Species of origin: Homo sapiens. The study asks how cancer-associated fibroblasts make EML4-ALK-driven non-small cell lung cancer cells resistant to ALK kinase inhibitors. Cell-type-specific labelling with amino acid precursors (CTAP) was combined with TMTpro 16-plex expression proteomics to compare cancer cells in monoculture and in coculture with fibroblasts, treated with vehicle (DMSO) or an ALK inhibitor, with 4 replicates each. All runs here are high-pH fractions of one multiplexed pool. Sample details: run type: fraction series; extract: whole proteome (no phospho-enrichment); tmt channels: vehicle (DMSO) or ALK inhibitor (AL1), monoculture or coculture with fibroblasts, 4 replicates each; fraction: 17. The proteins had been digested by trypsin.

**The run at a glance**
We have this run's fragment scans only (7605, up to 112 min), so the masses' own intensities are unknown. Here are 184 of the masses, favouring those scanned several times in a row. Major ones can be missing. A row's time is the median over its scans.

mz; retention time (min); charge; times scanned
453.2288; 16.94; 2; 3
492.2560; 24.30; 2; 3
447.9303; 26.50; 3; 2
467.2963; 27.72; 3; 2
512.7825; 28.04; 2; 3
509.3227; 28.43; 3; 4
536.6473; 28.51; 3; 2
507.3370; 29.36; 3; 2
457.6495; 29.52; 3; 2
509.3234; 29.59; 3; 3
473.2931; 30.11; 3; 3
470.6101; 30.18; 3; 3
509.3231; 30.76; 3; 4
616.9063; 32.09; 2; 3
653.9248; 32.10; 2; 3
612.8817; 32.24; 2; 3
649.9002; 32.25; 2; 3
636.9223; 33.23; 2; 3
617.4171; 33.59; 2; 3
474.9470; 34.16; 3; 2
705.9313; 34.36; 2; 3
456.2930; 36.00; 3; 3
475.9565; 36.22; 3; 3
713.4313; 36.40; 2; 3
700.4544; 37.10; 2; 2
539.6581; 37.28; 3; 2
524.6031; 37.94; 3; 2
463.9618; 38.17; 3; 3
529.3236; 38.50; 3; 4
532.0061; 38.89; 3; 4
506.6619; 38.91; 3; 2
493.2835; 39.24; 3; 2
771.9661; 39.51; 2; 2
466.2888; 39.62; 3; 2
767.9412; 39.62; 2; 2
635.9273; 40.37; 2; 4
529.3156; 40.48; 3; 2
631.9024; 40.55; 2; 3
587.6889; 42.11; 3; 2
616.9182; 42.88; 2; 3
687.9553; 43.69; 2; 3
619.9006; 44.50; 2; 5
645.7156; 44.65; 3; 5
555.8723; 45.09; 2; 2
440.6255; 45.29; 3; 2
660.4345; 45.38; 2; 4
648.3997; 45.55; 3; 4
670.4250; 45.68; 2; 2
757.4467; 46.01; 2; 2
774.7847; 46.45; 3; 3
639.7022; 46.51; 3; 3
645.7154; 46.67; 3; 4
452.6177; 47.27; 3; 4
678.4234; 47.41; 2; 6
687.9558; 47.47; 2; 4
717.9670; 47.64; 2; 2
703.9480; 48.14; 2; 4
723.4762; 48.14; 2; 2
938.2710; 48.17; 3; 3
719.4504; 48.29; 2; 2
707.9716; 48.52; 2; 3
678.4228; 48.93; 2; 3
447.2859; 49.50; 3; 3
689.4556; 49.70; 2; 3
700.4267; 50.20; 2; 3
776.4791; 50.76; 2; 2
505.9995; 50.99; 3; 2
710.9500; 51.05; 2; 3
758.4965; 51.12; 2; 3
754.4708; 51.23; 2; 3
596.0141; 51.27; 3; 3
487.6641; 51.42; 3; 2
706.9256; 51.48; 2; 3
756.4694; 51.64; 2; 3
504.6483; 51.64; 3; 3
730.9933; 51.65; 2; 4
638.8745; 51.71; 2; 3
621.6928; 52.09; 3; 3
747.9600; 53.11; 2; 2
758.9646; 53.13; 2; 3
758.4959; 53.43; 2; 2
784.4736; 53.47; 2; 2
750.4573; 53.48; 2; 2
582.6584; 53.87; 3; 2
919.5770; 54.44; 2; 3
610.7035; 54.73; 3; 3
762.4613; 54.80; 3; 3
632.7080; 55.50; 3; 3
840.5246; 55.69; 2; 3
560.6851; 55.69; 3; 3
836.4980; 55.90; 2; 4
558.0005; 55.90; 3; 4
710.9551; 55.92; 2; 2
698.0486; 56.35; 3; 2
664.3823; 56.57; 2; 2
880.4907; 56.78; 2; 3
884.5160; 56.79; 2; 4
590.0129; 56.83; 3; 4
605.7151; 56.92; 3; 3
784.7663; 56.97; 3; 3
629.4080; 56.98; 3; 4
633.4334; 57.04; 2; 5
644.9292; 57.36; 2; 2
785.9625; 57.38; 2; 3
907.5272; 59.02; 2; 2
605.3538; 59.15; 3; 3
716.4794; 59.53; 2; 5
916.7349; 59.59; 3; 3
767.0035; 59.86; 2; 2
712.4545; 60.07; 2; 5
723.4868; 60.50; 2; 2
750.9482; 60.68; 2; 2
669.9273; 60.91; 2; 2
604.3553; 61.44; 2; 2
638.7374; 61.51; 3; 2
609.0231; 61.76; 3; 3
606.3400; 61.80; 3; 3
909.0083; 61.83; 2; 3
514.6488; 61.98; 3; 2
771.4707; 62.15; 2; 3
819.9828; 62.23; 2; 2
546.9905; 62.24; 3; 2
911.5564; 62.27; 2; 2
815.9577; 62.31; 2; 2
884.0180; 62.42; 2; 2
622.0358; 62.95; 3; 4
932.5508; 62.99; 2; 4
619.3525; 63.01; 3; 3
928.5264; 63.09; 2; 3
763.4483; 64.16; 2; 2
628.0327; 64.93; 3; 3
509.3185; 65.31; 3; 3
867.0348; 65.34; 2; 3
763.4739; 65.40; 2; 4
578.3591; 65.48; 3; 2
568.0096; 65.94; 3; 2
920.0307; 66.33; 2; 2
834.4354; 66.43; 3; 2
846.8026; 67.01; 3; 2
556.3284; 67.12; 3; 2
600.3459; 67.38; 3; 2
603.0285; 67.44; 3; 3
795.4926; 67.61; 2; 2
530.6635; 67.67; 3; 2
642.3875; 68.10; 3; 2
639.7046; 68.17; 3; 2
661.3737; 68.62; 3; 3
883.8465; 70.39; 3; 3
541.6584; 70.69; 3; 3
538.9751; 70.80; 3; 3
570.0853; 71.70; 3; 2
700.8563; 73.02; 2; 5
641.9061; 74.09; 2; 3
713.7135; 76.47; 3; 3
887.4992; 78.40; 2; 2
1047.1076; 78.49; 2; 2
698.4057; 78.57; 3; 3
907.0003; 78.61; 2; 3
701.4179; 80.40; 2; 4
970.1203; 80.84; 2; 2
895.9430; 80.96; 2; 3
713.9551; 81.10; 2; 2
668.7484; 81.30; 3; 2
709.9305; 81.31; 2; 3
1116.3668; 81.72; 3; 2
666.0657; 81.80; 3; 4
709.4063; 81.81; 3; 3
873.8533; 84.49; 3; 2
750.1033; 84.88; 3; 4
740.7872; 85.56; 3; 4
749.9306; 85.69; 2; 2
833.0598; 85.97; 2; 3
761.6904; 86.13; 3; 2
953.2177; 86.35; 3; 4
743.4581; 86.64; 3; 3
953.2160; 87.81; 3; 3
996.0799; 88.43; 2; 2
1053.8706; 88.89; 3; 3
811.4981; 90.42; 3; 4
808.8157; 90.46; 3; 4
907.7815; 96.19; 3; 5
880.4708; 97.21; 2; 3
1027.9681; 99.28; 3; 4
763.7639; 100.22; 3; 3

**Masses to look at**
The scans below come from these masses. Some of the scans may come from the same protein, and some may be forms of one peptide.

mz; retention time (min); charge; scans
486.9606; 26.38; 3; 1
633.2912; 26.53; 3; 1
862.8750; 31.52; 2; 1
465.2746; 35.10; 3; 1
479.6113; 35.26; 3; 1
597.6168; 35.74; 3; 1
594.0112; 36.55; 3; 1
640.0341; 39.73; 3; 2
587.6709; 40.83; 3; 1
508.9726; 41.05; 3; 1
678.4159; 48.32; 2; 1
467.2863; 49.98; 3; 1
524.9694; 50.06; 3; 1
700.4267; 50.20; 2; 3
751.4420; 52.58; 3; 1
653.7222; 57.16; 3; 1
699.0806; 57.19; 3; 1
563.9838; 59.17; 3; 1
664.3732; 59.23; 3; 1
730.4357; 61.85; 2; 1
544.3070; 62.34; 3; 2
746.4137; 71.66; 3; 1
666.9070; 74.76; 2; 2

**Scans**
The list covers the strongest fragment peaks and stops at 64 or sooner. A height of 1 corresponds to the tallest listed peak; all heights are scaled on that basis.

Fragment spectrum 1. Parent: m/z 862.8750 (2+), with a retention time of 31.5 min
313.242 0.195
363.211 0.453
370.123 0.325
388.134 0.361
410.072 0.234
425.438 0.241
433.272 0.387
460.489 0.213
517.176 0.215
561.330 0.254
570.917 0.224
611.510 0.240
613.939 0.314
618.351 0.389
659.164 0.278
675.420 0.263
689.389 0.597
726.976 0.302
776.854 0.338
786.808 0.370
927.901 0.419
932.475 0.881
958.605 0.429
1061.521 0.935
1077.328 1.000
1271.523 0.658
Proposed peptides:
1. [+304.2071]-QQGAGDAEEEEEE - 0.99
Fragment assignments: y(3)-H2O 388.134; b(1) 433.272; y(4)-H2O 517.176; b(2) 561.330; b(3) 618.351; b(4) 689.389; b(7) 932.475; b(8) 1061.521

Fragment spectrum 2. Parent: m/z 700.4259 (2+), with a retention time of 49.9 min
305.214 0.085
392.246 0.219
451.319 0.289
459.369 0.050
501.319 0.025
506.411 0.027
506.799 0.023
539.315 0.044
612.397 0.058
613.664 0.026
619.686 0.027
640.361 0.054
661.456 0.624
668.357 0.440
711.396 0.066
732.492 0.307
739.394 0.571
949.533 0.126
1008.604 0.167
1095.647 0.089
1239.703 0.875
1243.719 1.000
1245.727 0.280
Proposed peptides:
1. [+304.2071]-SFEAPIK[+304.2071] - 0.98
Fragment assignments: cleaved tag 305.214; b(1) 392.246; y(1) 451.319; b(2) 539.315; a(3) 640.361; y(3) 661.456; b(3) 668.357; a(4) 711.396; y(4) 732.492; b(4) 739.394; b(6) 949.533; y(6) 1008.604

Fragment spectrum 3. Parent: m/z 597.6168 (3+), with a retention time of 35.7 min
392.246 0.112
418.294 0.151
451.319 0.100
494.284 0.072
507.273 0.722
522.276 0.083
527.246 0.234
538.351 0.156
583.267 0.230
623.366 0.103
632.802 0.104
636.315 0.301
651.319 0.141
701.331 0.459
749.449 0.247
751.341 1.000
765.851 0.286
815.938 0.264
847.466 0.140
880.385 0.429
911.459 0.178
Proposed peptides:
1. [+304.2071]-SDEDEERVHEEL - 0.99
Fragment assignments: b(1) 392.246; b(2) 507.273; internal ERVH 522.276; y(4) 527.246; b(7)(2+) 583.267; b(8)(2+) 632.802; b(3) 636.315; b(9)(2+) 701.331; b(4) 751.341; b(10)(2+) 765.851; b(5) 880.385; y(7) 911.459

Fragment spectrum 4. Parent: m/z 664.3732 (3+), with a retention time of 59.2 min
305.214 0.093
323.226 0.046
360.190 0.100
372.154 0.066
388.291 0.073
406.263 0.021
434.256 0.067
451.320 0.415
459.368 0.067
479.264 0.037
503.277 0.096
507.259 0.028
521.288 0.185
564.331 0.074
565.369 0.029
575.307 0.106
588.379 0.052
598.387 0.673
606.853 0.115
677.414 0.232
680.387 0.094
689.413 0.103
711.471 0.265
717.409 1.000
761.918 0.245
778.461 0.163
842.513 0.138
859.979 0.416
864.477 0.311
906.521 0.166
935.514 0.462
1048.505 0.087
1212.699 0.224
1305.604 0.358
Proposed peptides:
1. [+304.2071]-TGTLTQNEMIFK[+304.2071] - 0.99
Fragment assignments: cleaved tag 305.214; internal QNE 372.154; b(1) 406.263; y(1) 451.320; b(3) 564.331; y(2) 598.387; b(4) 677.414; y(3) 711.471; b(5) 778.461; y(4) 842.513; b(6) 906.521

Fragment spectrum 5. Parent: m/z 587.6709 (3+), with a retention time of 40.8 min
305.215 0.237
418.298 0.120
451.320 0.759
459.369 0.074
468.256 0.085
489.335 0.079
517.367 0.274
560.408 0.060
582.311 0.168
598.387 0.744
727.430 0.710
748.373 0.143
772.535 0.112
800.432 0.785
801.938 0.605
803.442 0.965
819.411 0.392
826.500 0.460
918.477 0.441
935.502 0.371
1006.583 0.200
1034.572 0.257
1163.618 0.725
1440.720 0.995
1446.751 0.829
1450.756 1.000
Proposed peptides:
1. [+304.2071]-SRGC[+57.0215]AVVEFK[+304.2071] - 0.90
Fragment assignments: cleaved tag 305.215; y(1) 451.320; b(6)(2+) 468.256; b(8)(2+) 582.311; y(2) 598.387; y(3) 727.430; b(4)-NH3 748.373; b(5)-NH3 819.411; y(4) 826.500; b(6)-NH3 918.477; b(6) 935.502; a(7) 1006.583; b(7) 1034.572; b(8) 1163.618

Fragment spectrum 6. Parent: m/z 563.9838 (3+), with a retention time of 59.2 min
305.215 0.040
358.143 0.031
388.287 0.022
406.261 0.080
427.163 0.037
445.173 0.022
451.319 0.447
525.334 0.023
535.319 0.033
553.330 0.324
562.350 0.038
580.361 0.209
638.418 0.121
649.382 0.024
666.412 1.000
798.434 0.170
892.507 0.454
Proposed peptides:
1. [+304.2071]-TFLPEMSEK[+304.2071] - 0.99
Fragment assignments: cleaved tag 305.215; internal PEM 358.143; b(1) 406.261; internal PEMS 445.173; y(1) 451.319; a(2) 525.334; b(2)-H2O 535.319; b(2) 553.330; y(2)-H2O 562.350; y(2) 580.361; a(3) 638.418; y(3)-H2O 649.382; b(3) 666.412; y(4) 798.434; b(5) 892.507

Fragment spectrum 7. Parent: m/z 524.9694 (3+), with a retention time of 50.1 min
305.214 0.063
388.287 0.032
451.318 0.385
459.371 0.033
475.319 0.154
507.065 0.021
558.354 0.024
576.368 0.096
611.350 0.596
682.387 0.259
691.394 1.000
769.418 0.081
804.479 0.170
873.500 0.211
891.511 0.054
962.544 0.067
Proposed peptides:
1. [+304.2071]-GLTDLSAC[+57.0215]K[+304.2071] - 0.99
Fragment assignments: cleaved tag 305.214; y(1) 451.318; b(2) 475.319; b(3)-H2O 558.354; b(3) 576.368; y(2) 611.350; y(3) 682.387; b(4) 691.394; y(4) 769.418; b(5) 804.479; b(6)-H2O 873.500; b(6) 891.511; b(7) 962.544

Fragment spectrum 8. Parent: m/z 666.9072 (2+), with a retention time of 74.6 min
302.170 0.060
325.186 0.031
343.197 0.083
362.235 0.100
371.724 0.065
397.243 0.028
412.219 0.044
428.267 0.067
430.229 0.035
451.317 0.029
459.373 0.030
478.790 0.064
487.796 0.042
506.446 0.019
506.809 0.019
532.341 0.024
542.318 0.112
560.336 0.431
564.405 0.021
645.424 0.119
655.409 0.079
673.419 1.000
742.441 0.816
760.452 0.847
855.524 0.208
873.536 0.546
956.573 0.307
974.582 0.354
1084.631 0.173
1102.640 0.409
Proposed peptides:
1. [+304.2071]-GPTISLTQIV - 0.99
Fragment assignments: internal TIS 302.170; internal LTQ-H2O 325.186; internal LTQ 343.197; b(1) 362.235; internal SLTQ 430.229; a(3) 532.341; b(3) 560.336; a(4) 645.424; b(4)-H2O 655.409; b(4) 673.419; b(5)-H2O 742.441; b(5) 760.452; b(6)-H2O 855.524; b(6) 873.536; b(7)-H2O 956.573; b(7) 974.582; b(8)-H2O 1084.631; b(8) 1102.640

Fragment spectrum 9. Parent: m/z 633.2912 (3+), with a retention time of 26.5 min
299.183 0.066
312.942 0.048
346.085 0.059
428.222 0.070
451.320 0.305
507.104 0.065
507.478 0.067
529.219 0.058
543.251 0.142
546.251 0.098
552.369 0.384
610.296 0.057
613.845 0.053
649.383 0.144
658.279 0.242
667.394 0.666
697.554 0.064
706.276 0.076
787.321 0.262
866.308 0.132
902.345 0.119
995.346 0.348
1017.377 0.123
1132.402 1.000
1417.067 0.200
Proposed peptides:
1. RAAEDDEDDDVDTK[+304.2071] - 0.99
Fragment assignments: b(3) 299.183; internal DDD 346.085; b(4) 428.222; y(1) 451.320; b(5) 543.251; y(2) 552.369; y(3)-H2O 649.383; b(6) 658.279; y(3) 667.394; b(7) 787.321; b(8) 902.345; b(9) 1017.377; b(10) 1132.402

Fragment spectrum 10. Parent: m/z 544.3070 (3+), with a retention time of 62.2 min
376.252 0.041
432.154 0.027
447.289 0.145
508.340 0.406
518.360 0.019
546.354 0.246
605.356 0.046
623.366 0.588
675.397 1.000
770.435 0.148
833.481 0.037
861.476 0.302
Proposed peptides:
1. [+304.2071]-AAVEWFDGK[+304.2071] - 0.75
2. [+304.2071]-AAIDWFDGK[+304.2071] - 0.20
Fragment assignments (best match): b(1) 376.252; b(2) 447.289; y(2) 508.340; a(3) 518.360; b(3) 546.354; y(3)-H2O 605.356; y(3) 623.366; b(4) 675.397; y(4) 770.435; a(5) 833.481; b(5) 861.476

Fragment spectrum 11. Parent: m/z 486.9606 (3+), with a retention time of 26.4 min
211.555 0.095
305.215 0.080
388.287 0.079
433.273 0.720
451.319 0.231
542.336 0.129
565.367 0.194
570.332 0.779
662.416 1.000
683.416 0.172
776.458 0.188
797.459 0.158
Proposed peptides:
1. [+304.2071]-QHINPNK[+304.2071] - 0.99
Fragment assignments: cleaved tag 305.215; b(1) 433.273; y(1) 451.319; a(2) 542.336; y(2) 565.367; b(2) 570.332; y(3) 662.416; b(3) 683.416; y(4) 776.458; b(4) 797.459

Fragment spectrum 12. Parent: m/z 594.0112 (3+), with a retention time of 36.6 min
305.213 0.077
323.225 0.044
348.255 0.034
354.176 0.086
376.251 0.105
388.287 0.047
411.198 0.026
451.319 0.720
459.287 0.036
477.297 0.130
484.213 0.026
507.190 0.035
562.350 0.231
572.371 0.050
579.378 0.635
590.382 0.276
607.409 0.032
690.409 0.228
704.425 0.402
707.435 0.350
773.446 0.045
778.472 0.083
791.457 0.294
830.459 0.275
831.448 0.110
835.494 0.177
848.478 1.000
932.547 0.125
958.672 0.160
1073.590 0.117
Proposed peptides:
1. [+304.2071]-ATLNSGPGAQQK[+304.2071] - 0.99
Fragment assignments: cleaved tag 305.213; a(1) 348.255; internal PGAQ 354.176; b(1) 376.251; y(1) 451.319; b(2)-H2O 459.287; b(2) 477.297; y(2)-NH3 562.350; b(3)-H2O 572.371; y(2) 579.378; b(3) 590.382; y(3)-NH3 690.409; b(4) 704.425; y(3) 707.435; b(5)-H2O 773.446; y(4) 778.472; b(5) 791.457; b(6)-NH3 831.448; y(5) 835.494; b(6) 848.478; y(6) 932.547; b(9) 1073.590

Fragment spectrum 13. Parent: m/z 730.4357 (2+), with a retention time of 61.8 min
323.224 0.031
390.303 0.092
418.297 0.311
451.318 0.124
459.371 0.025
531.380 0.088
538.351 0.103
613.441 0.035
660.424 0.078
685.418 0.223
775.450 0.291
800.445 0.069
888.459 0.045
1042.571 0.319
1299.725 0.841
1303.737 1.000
Proposed peptides:
1. [+304.2071]-ILEDFSK[+304.2071] - 0.99
Fragment assignments: a(1) 390.303; b(1) 418.297; y(1) 451.318; b(2) 531.380; y(2) 538.351; b(3) 660.424; y(3) 685.418; b(4) 775.450; y(4) 800.445; y(6) 1042.571

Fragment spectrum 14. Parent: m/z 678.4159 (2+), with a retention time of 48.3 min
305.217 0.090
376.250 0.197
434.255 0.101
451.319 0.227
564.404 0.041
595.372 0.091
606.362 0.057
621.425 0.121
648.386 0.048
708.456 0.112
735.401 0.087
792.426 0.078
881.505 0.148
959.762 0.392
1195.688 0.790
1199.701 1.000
Proposed peptides:
1. [+304.2071]-AVMEGIK[+304.2071] - 0.99
Fragment assignments: b(1) 376.250; y(1) 451.319; y(2) 564.404; b(3) 606.362; y(3) 621.425; b(4) 735.401; b(5) 792.426; y(5) 881.505

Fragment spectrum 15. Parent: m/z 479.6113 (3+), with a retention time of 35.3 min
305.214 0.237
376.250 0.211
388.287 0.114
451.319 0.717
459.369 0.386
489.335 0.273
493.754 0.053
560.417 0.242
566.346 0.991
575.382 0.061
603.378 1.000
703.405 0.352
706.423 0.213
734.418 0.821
Proposed peptides:
1. [+304.2071]-ALNMHDK[+304.2071] - 0.99
Fragment assignments: cleaved tag 305.214; b(1) 376.250; y(1) 451.319; b(2) 489.335; b(6)(2+) 493.754; y(2) 566.346; a(3) 575.382; b(3) 603.378; y(3) 703.405; a(4) 706.423; b(4) 734.418

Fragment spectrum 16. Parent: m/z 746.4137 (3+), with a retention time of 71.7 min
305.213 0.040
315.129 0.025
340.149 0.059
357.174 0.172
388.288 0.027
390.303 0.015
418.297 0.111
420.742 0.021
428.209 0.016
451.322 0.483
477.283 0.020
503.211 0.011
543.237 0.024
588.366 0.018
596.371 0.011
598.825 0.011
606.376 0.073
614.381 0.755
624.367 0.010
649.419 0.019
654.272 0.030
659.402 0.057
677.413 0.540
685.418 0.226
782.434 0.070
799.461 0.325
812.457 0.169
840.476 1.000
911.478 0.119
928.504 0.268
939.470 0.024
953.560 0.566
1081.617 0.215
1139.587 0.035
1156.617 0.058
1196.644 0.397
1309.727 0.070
Proposed peptides:
1. [+304.2071]-ITSAYLQDIENAYK[+304.2071] - 0.99
Fragment assignments: cleaved tag 305.213; internal ENA 315.129; internal LQD 357.174; a(1) 390.303; b(1) 418.297; internal IENA 428.209; y(1) 451.322; b(3)-H2O 588.366; y(2)-H2O 596.371; b(3) 606.376; y(2) 614.381; a(4) 649.419; b(4)-H2O 659.402; b(4) 677.413; y(3) 685.418; y(4)-NH3 782.434; y(4) 799.461; b(5) 840.476; y(5)-NH3 911.478; y(5) 928.504; b(6) 953.560; b(7) 1081.617; y(7)-NH3 1139.587; y(7) 1156.617; b(8) 1196.644; b(9) 1309.727

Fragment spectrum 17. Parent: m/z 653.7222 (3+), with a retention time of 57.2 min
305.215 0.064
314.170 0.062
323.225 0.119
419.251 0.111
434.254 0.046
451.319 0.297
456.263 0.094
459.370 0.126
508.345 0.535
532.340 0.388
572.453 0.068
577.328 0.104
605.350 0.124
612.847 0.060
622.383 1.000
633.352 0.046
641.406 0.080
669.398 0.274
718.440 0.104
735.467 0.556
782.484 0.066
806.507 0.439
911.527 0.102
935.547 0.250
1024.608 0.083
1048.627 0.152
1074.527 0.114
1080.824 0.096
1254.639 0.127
Proposed peptides:
1. [+304.2071]-NLHLELEALNGK[+304.2071] - 0.99
Fragment assignments: cleaved tag 305.215; internal LEA 314.170; y(1) 451.319; b(5)(2+) 456.263; y(2) 508.345; b(2) 532.340; b(7)(2+) 577.328; y(3)-NH3 605.350; b(8)(2+) 612.847; y(3) 622.383; a(3) 641.406; b(3) 669.398; y(4)-NH3 718.440; y(4) 735.467; b(4) 782.484; y(5) 806.507; b(5) 911.527; y(6) 935.547; b(6) 1024.608; y(7) 1048.627

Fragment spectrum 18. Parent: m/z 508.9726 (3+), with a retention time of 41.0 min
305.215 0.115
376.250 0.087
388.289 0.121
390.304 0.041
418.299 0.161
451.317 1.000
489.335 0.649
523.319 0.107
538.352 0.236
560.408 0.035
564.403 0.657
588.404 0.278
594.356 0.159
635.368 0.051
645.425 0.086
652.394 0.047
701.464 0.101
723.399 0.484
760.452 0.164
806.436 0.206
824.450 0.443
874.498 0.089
Proposed peptides:
1. [+304.2071]-AFAETHIK[+304.2071] - 0.99
Fragment assignments: cleaved tag 305.215; b(1) 376.250; y(1) 451.317; b(2) 523.319; y(2) 564.403; b(3) 594.356; y(3) 701.464; b(4) 723.399; b(5)-H2O 806.436; b(5) 824.450
Another precursor seems to contribute: [+304.2071]-LAVGDNNSK[+304.2071] (3+), giving b(2) 489.335; y(2) 538.352; b(3) 588.404; b(4) 645.425; y(3) 652.394; b(5) 760.452; b(6) 874.498

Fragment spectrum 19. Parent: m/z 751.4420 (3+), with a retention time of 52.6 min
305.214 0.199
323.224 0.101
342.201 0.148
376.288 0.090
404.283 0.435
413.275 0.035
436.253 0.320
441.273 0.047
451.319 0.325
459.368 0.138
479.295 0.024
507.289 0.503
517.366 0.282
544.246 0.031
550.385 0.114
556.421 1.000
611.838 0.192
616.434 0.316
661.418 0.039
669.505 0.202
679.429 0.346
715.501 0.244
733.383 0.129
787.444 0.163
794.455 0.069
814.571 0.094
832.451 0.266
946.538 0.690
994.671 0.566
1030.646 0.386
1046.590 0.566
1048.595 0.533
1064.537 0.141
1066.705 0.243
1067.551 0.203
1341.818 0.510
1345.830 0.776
Proposed peptides:
1. [+304.2071]-VLVVVTDGRSQDEVK[+304.2071] - 0.99
Fragment assignments: cleaved tag 305.214; a(1) 376.288; b(1) 404.283; y(1) 451.319; b(2) 517.366; y(2) 550.385; y(8)(2+) 611.838; b(3) 616.434; y(3)-H2O 661.418; y(3) 679.429; b(4) 715.501; b(12)(2+) 787.444; y(4) 794.455; b(5) 814.571; b(7) 1030.646

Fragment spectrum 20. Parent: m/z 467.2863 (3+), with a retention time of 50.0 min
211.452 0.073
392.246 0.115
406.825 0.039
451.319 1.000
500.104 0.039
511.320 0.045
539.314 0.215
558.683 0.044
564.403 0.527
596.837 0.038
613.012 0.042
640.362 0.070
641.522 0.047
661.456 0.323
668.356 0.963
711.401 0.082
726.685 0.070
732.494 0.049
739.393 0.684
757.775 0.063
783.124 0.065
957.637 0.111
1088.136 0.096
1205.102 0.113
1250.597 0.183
The same neutral mass as scan 2, in a different charge state and at about the same time. Recurring here: that scan's b(1), b(2), b(3), b(4), y(1), y(3) and y(4).
Proposed peptides:
1. [+304.2071]-SFEAPIK[+304.2071] - 0.99
Fragment assignments: b(1) 392.246; y(1) 451.319; a(2) 511.320; b(2) 539.314; y(2) 564.403; a(3) 640.362; y(3) 661.456; b(3) 668.356; a(4) 711.401; y(4) 732.494; b(4) 739.393

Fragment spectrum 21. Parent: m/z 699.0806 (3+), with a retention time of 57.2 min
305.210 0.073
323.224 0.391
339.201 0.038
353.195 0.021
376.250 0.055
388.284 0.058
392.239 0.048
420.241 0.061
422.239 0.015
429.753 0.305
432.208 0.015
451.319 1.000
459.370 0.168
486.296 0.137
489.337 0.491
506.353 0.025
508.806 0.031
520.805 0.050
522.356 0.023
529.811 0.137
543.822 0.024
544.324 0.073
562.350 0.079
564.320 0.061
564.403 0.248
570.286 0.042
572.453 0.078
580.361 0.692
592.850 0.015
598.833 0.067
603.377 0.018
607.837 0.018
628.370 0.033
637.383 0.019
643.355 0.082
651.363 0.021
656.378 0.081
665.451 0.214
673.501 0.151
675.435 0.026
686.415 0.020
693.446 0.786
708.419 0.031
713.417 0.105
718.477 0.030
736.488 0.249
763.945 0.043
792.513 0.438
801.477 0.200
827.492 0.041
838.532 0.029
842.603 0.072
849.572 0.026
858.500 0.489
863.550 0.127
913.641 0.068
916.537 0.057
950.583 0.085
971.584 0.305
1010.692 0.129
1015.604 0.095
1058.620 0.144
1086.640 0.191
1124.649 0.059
Proposed peptides:
1. [+304.2071]-ALPSQGLSSSAVLEK[+304.2071] - 0.99
Fragment assignments: b(1) 376.250; y(1) 451.319; b(2) 489.337; y(2)-H2O 562.350; internal PSQGLS 570.286; y(2) 580.361; y(3)-H2O 675.435; y(3) 693.446; y(4) 792.513; b(5) 801.477; b(6) 858.500; y(5) 863.550; y(6) 950.583; b(7) 971.584; b(8) 1058.620; y(8) 1124.649

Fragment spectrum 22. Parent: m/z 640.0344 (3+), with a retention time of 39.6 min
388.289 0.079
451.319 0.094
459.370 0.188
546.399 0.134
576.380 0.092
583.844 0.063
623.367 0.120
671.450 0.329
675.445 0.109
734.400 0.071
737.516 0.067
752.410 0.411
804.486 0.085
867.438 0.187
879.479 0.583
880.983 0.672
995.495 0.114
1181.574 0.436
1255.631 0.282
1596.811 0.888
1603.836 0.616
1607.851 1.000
Proposed peptides:
1. [+304.2071]-K[+304.2071]WQDEDGK[+304.2071] - 0.99
Fragment assignments: y(1) 451.319; b(4)(2+) 583.844; y(3) 623.367; y(4)-H2O 734.400; b(1) 737.516; y(4) 752.410; y(5) 867.438; y(6) 995.495; y(7) 1181.574

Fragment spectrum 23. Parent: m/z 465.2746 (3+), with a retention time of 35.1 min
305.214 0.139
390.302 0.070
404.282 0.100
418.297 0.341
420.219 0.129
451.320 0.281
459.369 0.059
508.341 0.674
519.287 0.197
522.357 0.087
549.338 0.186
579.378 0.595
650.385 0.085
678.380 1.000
Proposed peptides:
1. [+304.2071]-IMEHAGK[+304.2071] - 0.99
Fragment assignments: cleaved tag 305.214; a(1) 390.302; b(1) 418.297; y(1) 451.320; y(2) 508.341; b(2) 549.338; y(3) 579.378; a(3) 650.385; b(3) 678.380

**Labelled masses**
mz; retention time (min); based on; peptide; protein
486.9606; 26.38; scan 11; [+304.2071]-QHINPNK[+304.2071]; CYP20A1
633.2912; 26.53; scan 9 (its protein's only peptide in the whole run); RAAEDDEDDDVDTK[+304.2071]; PTMA (rests on one peptide)
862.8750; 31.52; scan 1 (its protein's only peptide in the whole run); [+304.2071]-QQGAGDAEEEEEE; TRAFD1 (rests on one peptide)
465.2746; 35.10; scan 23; [+304.2071]-IMEHAGK[+304.2071]; SNRNP200
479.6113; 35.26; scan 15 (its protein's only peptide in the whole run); [+304.2071]-ALNMHDK[+304.2071]; DERA (rests on one peptide)
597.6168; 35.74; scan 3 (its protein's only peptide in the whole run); [+304.2071]-SDEDEERVHEEL; FKBP10 (rests on one peptide)
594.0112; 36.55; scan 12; [+304.2071]-ATLNSGPGAQQK[+304.2071]; CLIP2
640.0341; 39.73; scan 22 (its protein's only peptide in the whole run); [+304.2071]-K[+304.2071]WQDEDGK[+304.2071]; RPL3 (rests on one peptide)
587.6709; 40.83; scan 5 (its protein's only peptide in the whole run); [+304.2071]-SRGC[+57.0215]AVVEFK[+304.2071]; HNRNPM (rests on one peptide)
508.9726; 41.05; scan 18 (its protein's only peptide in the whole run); [+304.2071]-AFAETHIK[+304.2071]; LRPPRC (rests on one peptide)
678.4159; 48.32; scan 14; [+304.2071]-AVMEGIK[+304.2071]; CLIP2
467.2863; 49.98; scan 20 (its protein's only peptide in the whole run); [+304.2071]-SFEAPIK[+304.2071]; HM13 (rests on one peptide)
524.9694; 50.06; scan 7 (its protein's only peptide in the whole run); [+304.2071]-GLTDLSAC[+57.0215]K[+304.2071]; NOP56 (rests on one peptide)
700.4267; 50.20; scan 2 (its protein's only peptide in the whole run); [+304.2071]-SFEAPIK[+304.2071]; HM13 (rests on one peptide)
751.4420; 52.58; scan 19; [+304.2071]-VLVVVTDGRSQDEVK[+304.2071]; COL12A1
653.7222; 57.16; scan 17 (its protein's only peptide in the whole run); [+304.2071]-NLHLELEALNGK[+304.2071]; ITSN2 (rests on one peptide)
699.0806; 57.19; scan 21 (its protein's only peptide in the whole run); [+304.2071]-ALPSQGLSSSAVLEK[+304.2071]; SGPL1 (rests on one peptide)
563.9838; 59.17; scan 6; [+304.2071]-TFLPEMSEK[+304.2071]; NDUFA10
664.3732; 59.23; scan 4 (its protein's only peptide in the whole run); [+304.2071]-TGTLTQNEMIFK[+304.2071]; ATP9A (or a close relative) (rests on one peptide)
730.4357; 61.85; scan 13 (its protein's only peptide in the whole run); [+304.2071]-ILEDFSK[+304.2071]; SKIC2 (rests on one peptide)
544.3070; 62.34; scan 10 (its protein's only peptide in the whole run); [+304.2071]-AAVEWFDGK[+304.2071] (uncertain); EWSR1, if the peptide is right (rests on one peptide)
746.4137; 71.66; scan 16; [+304.2071]-ITSAYLQDIENAYK[+304.2071]; NDUFA10
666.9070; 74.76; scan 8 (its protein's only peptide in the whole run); [+304.2071]-GPTISLTQIV; ATP6AP1 (rests on one peptide)

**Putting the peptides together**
- Scans 6 and 16: 2 peptides of NADH dehydrogenase [ubiquinone] 1 alpha subcomplex subunit 10, mitochondrial (NDUFA10, O95299). These scans cover residues 229-242 and 244-252 of its 355 residues.
- Scans 12 and 14: 2 peptides of CAP-Gly domain-containing linker protein 2 (CLIP2, Q9UDT6). These scans cover residues 633-644 and 651-657 of its 1046 residues.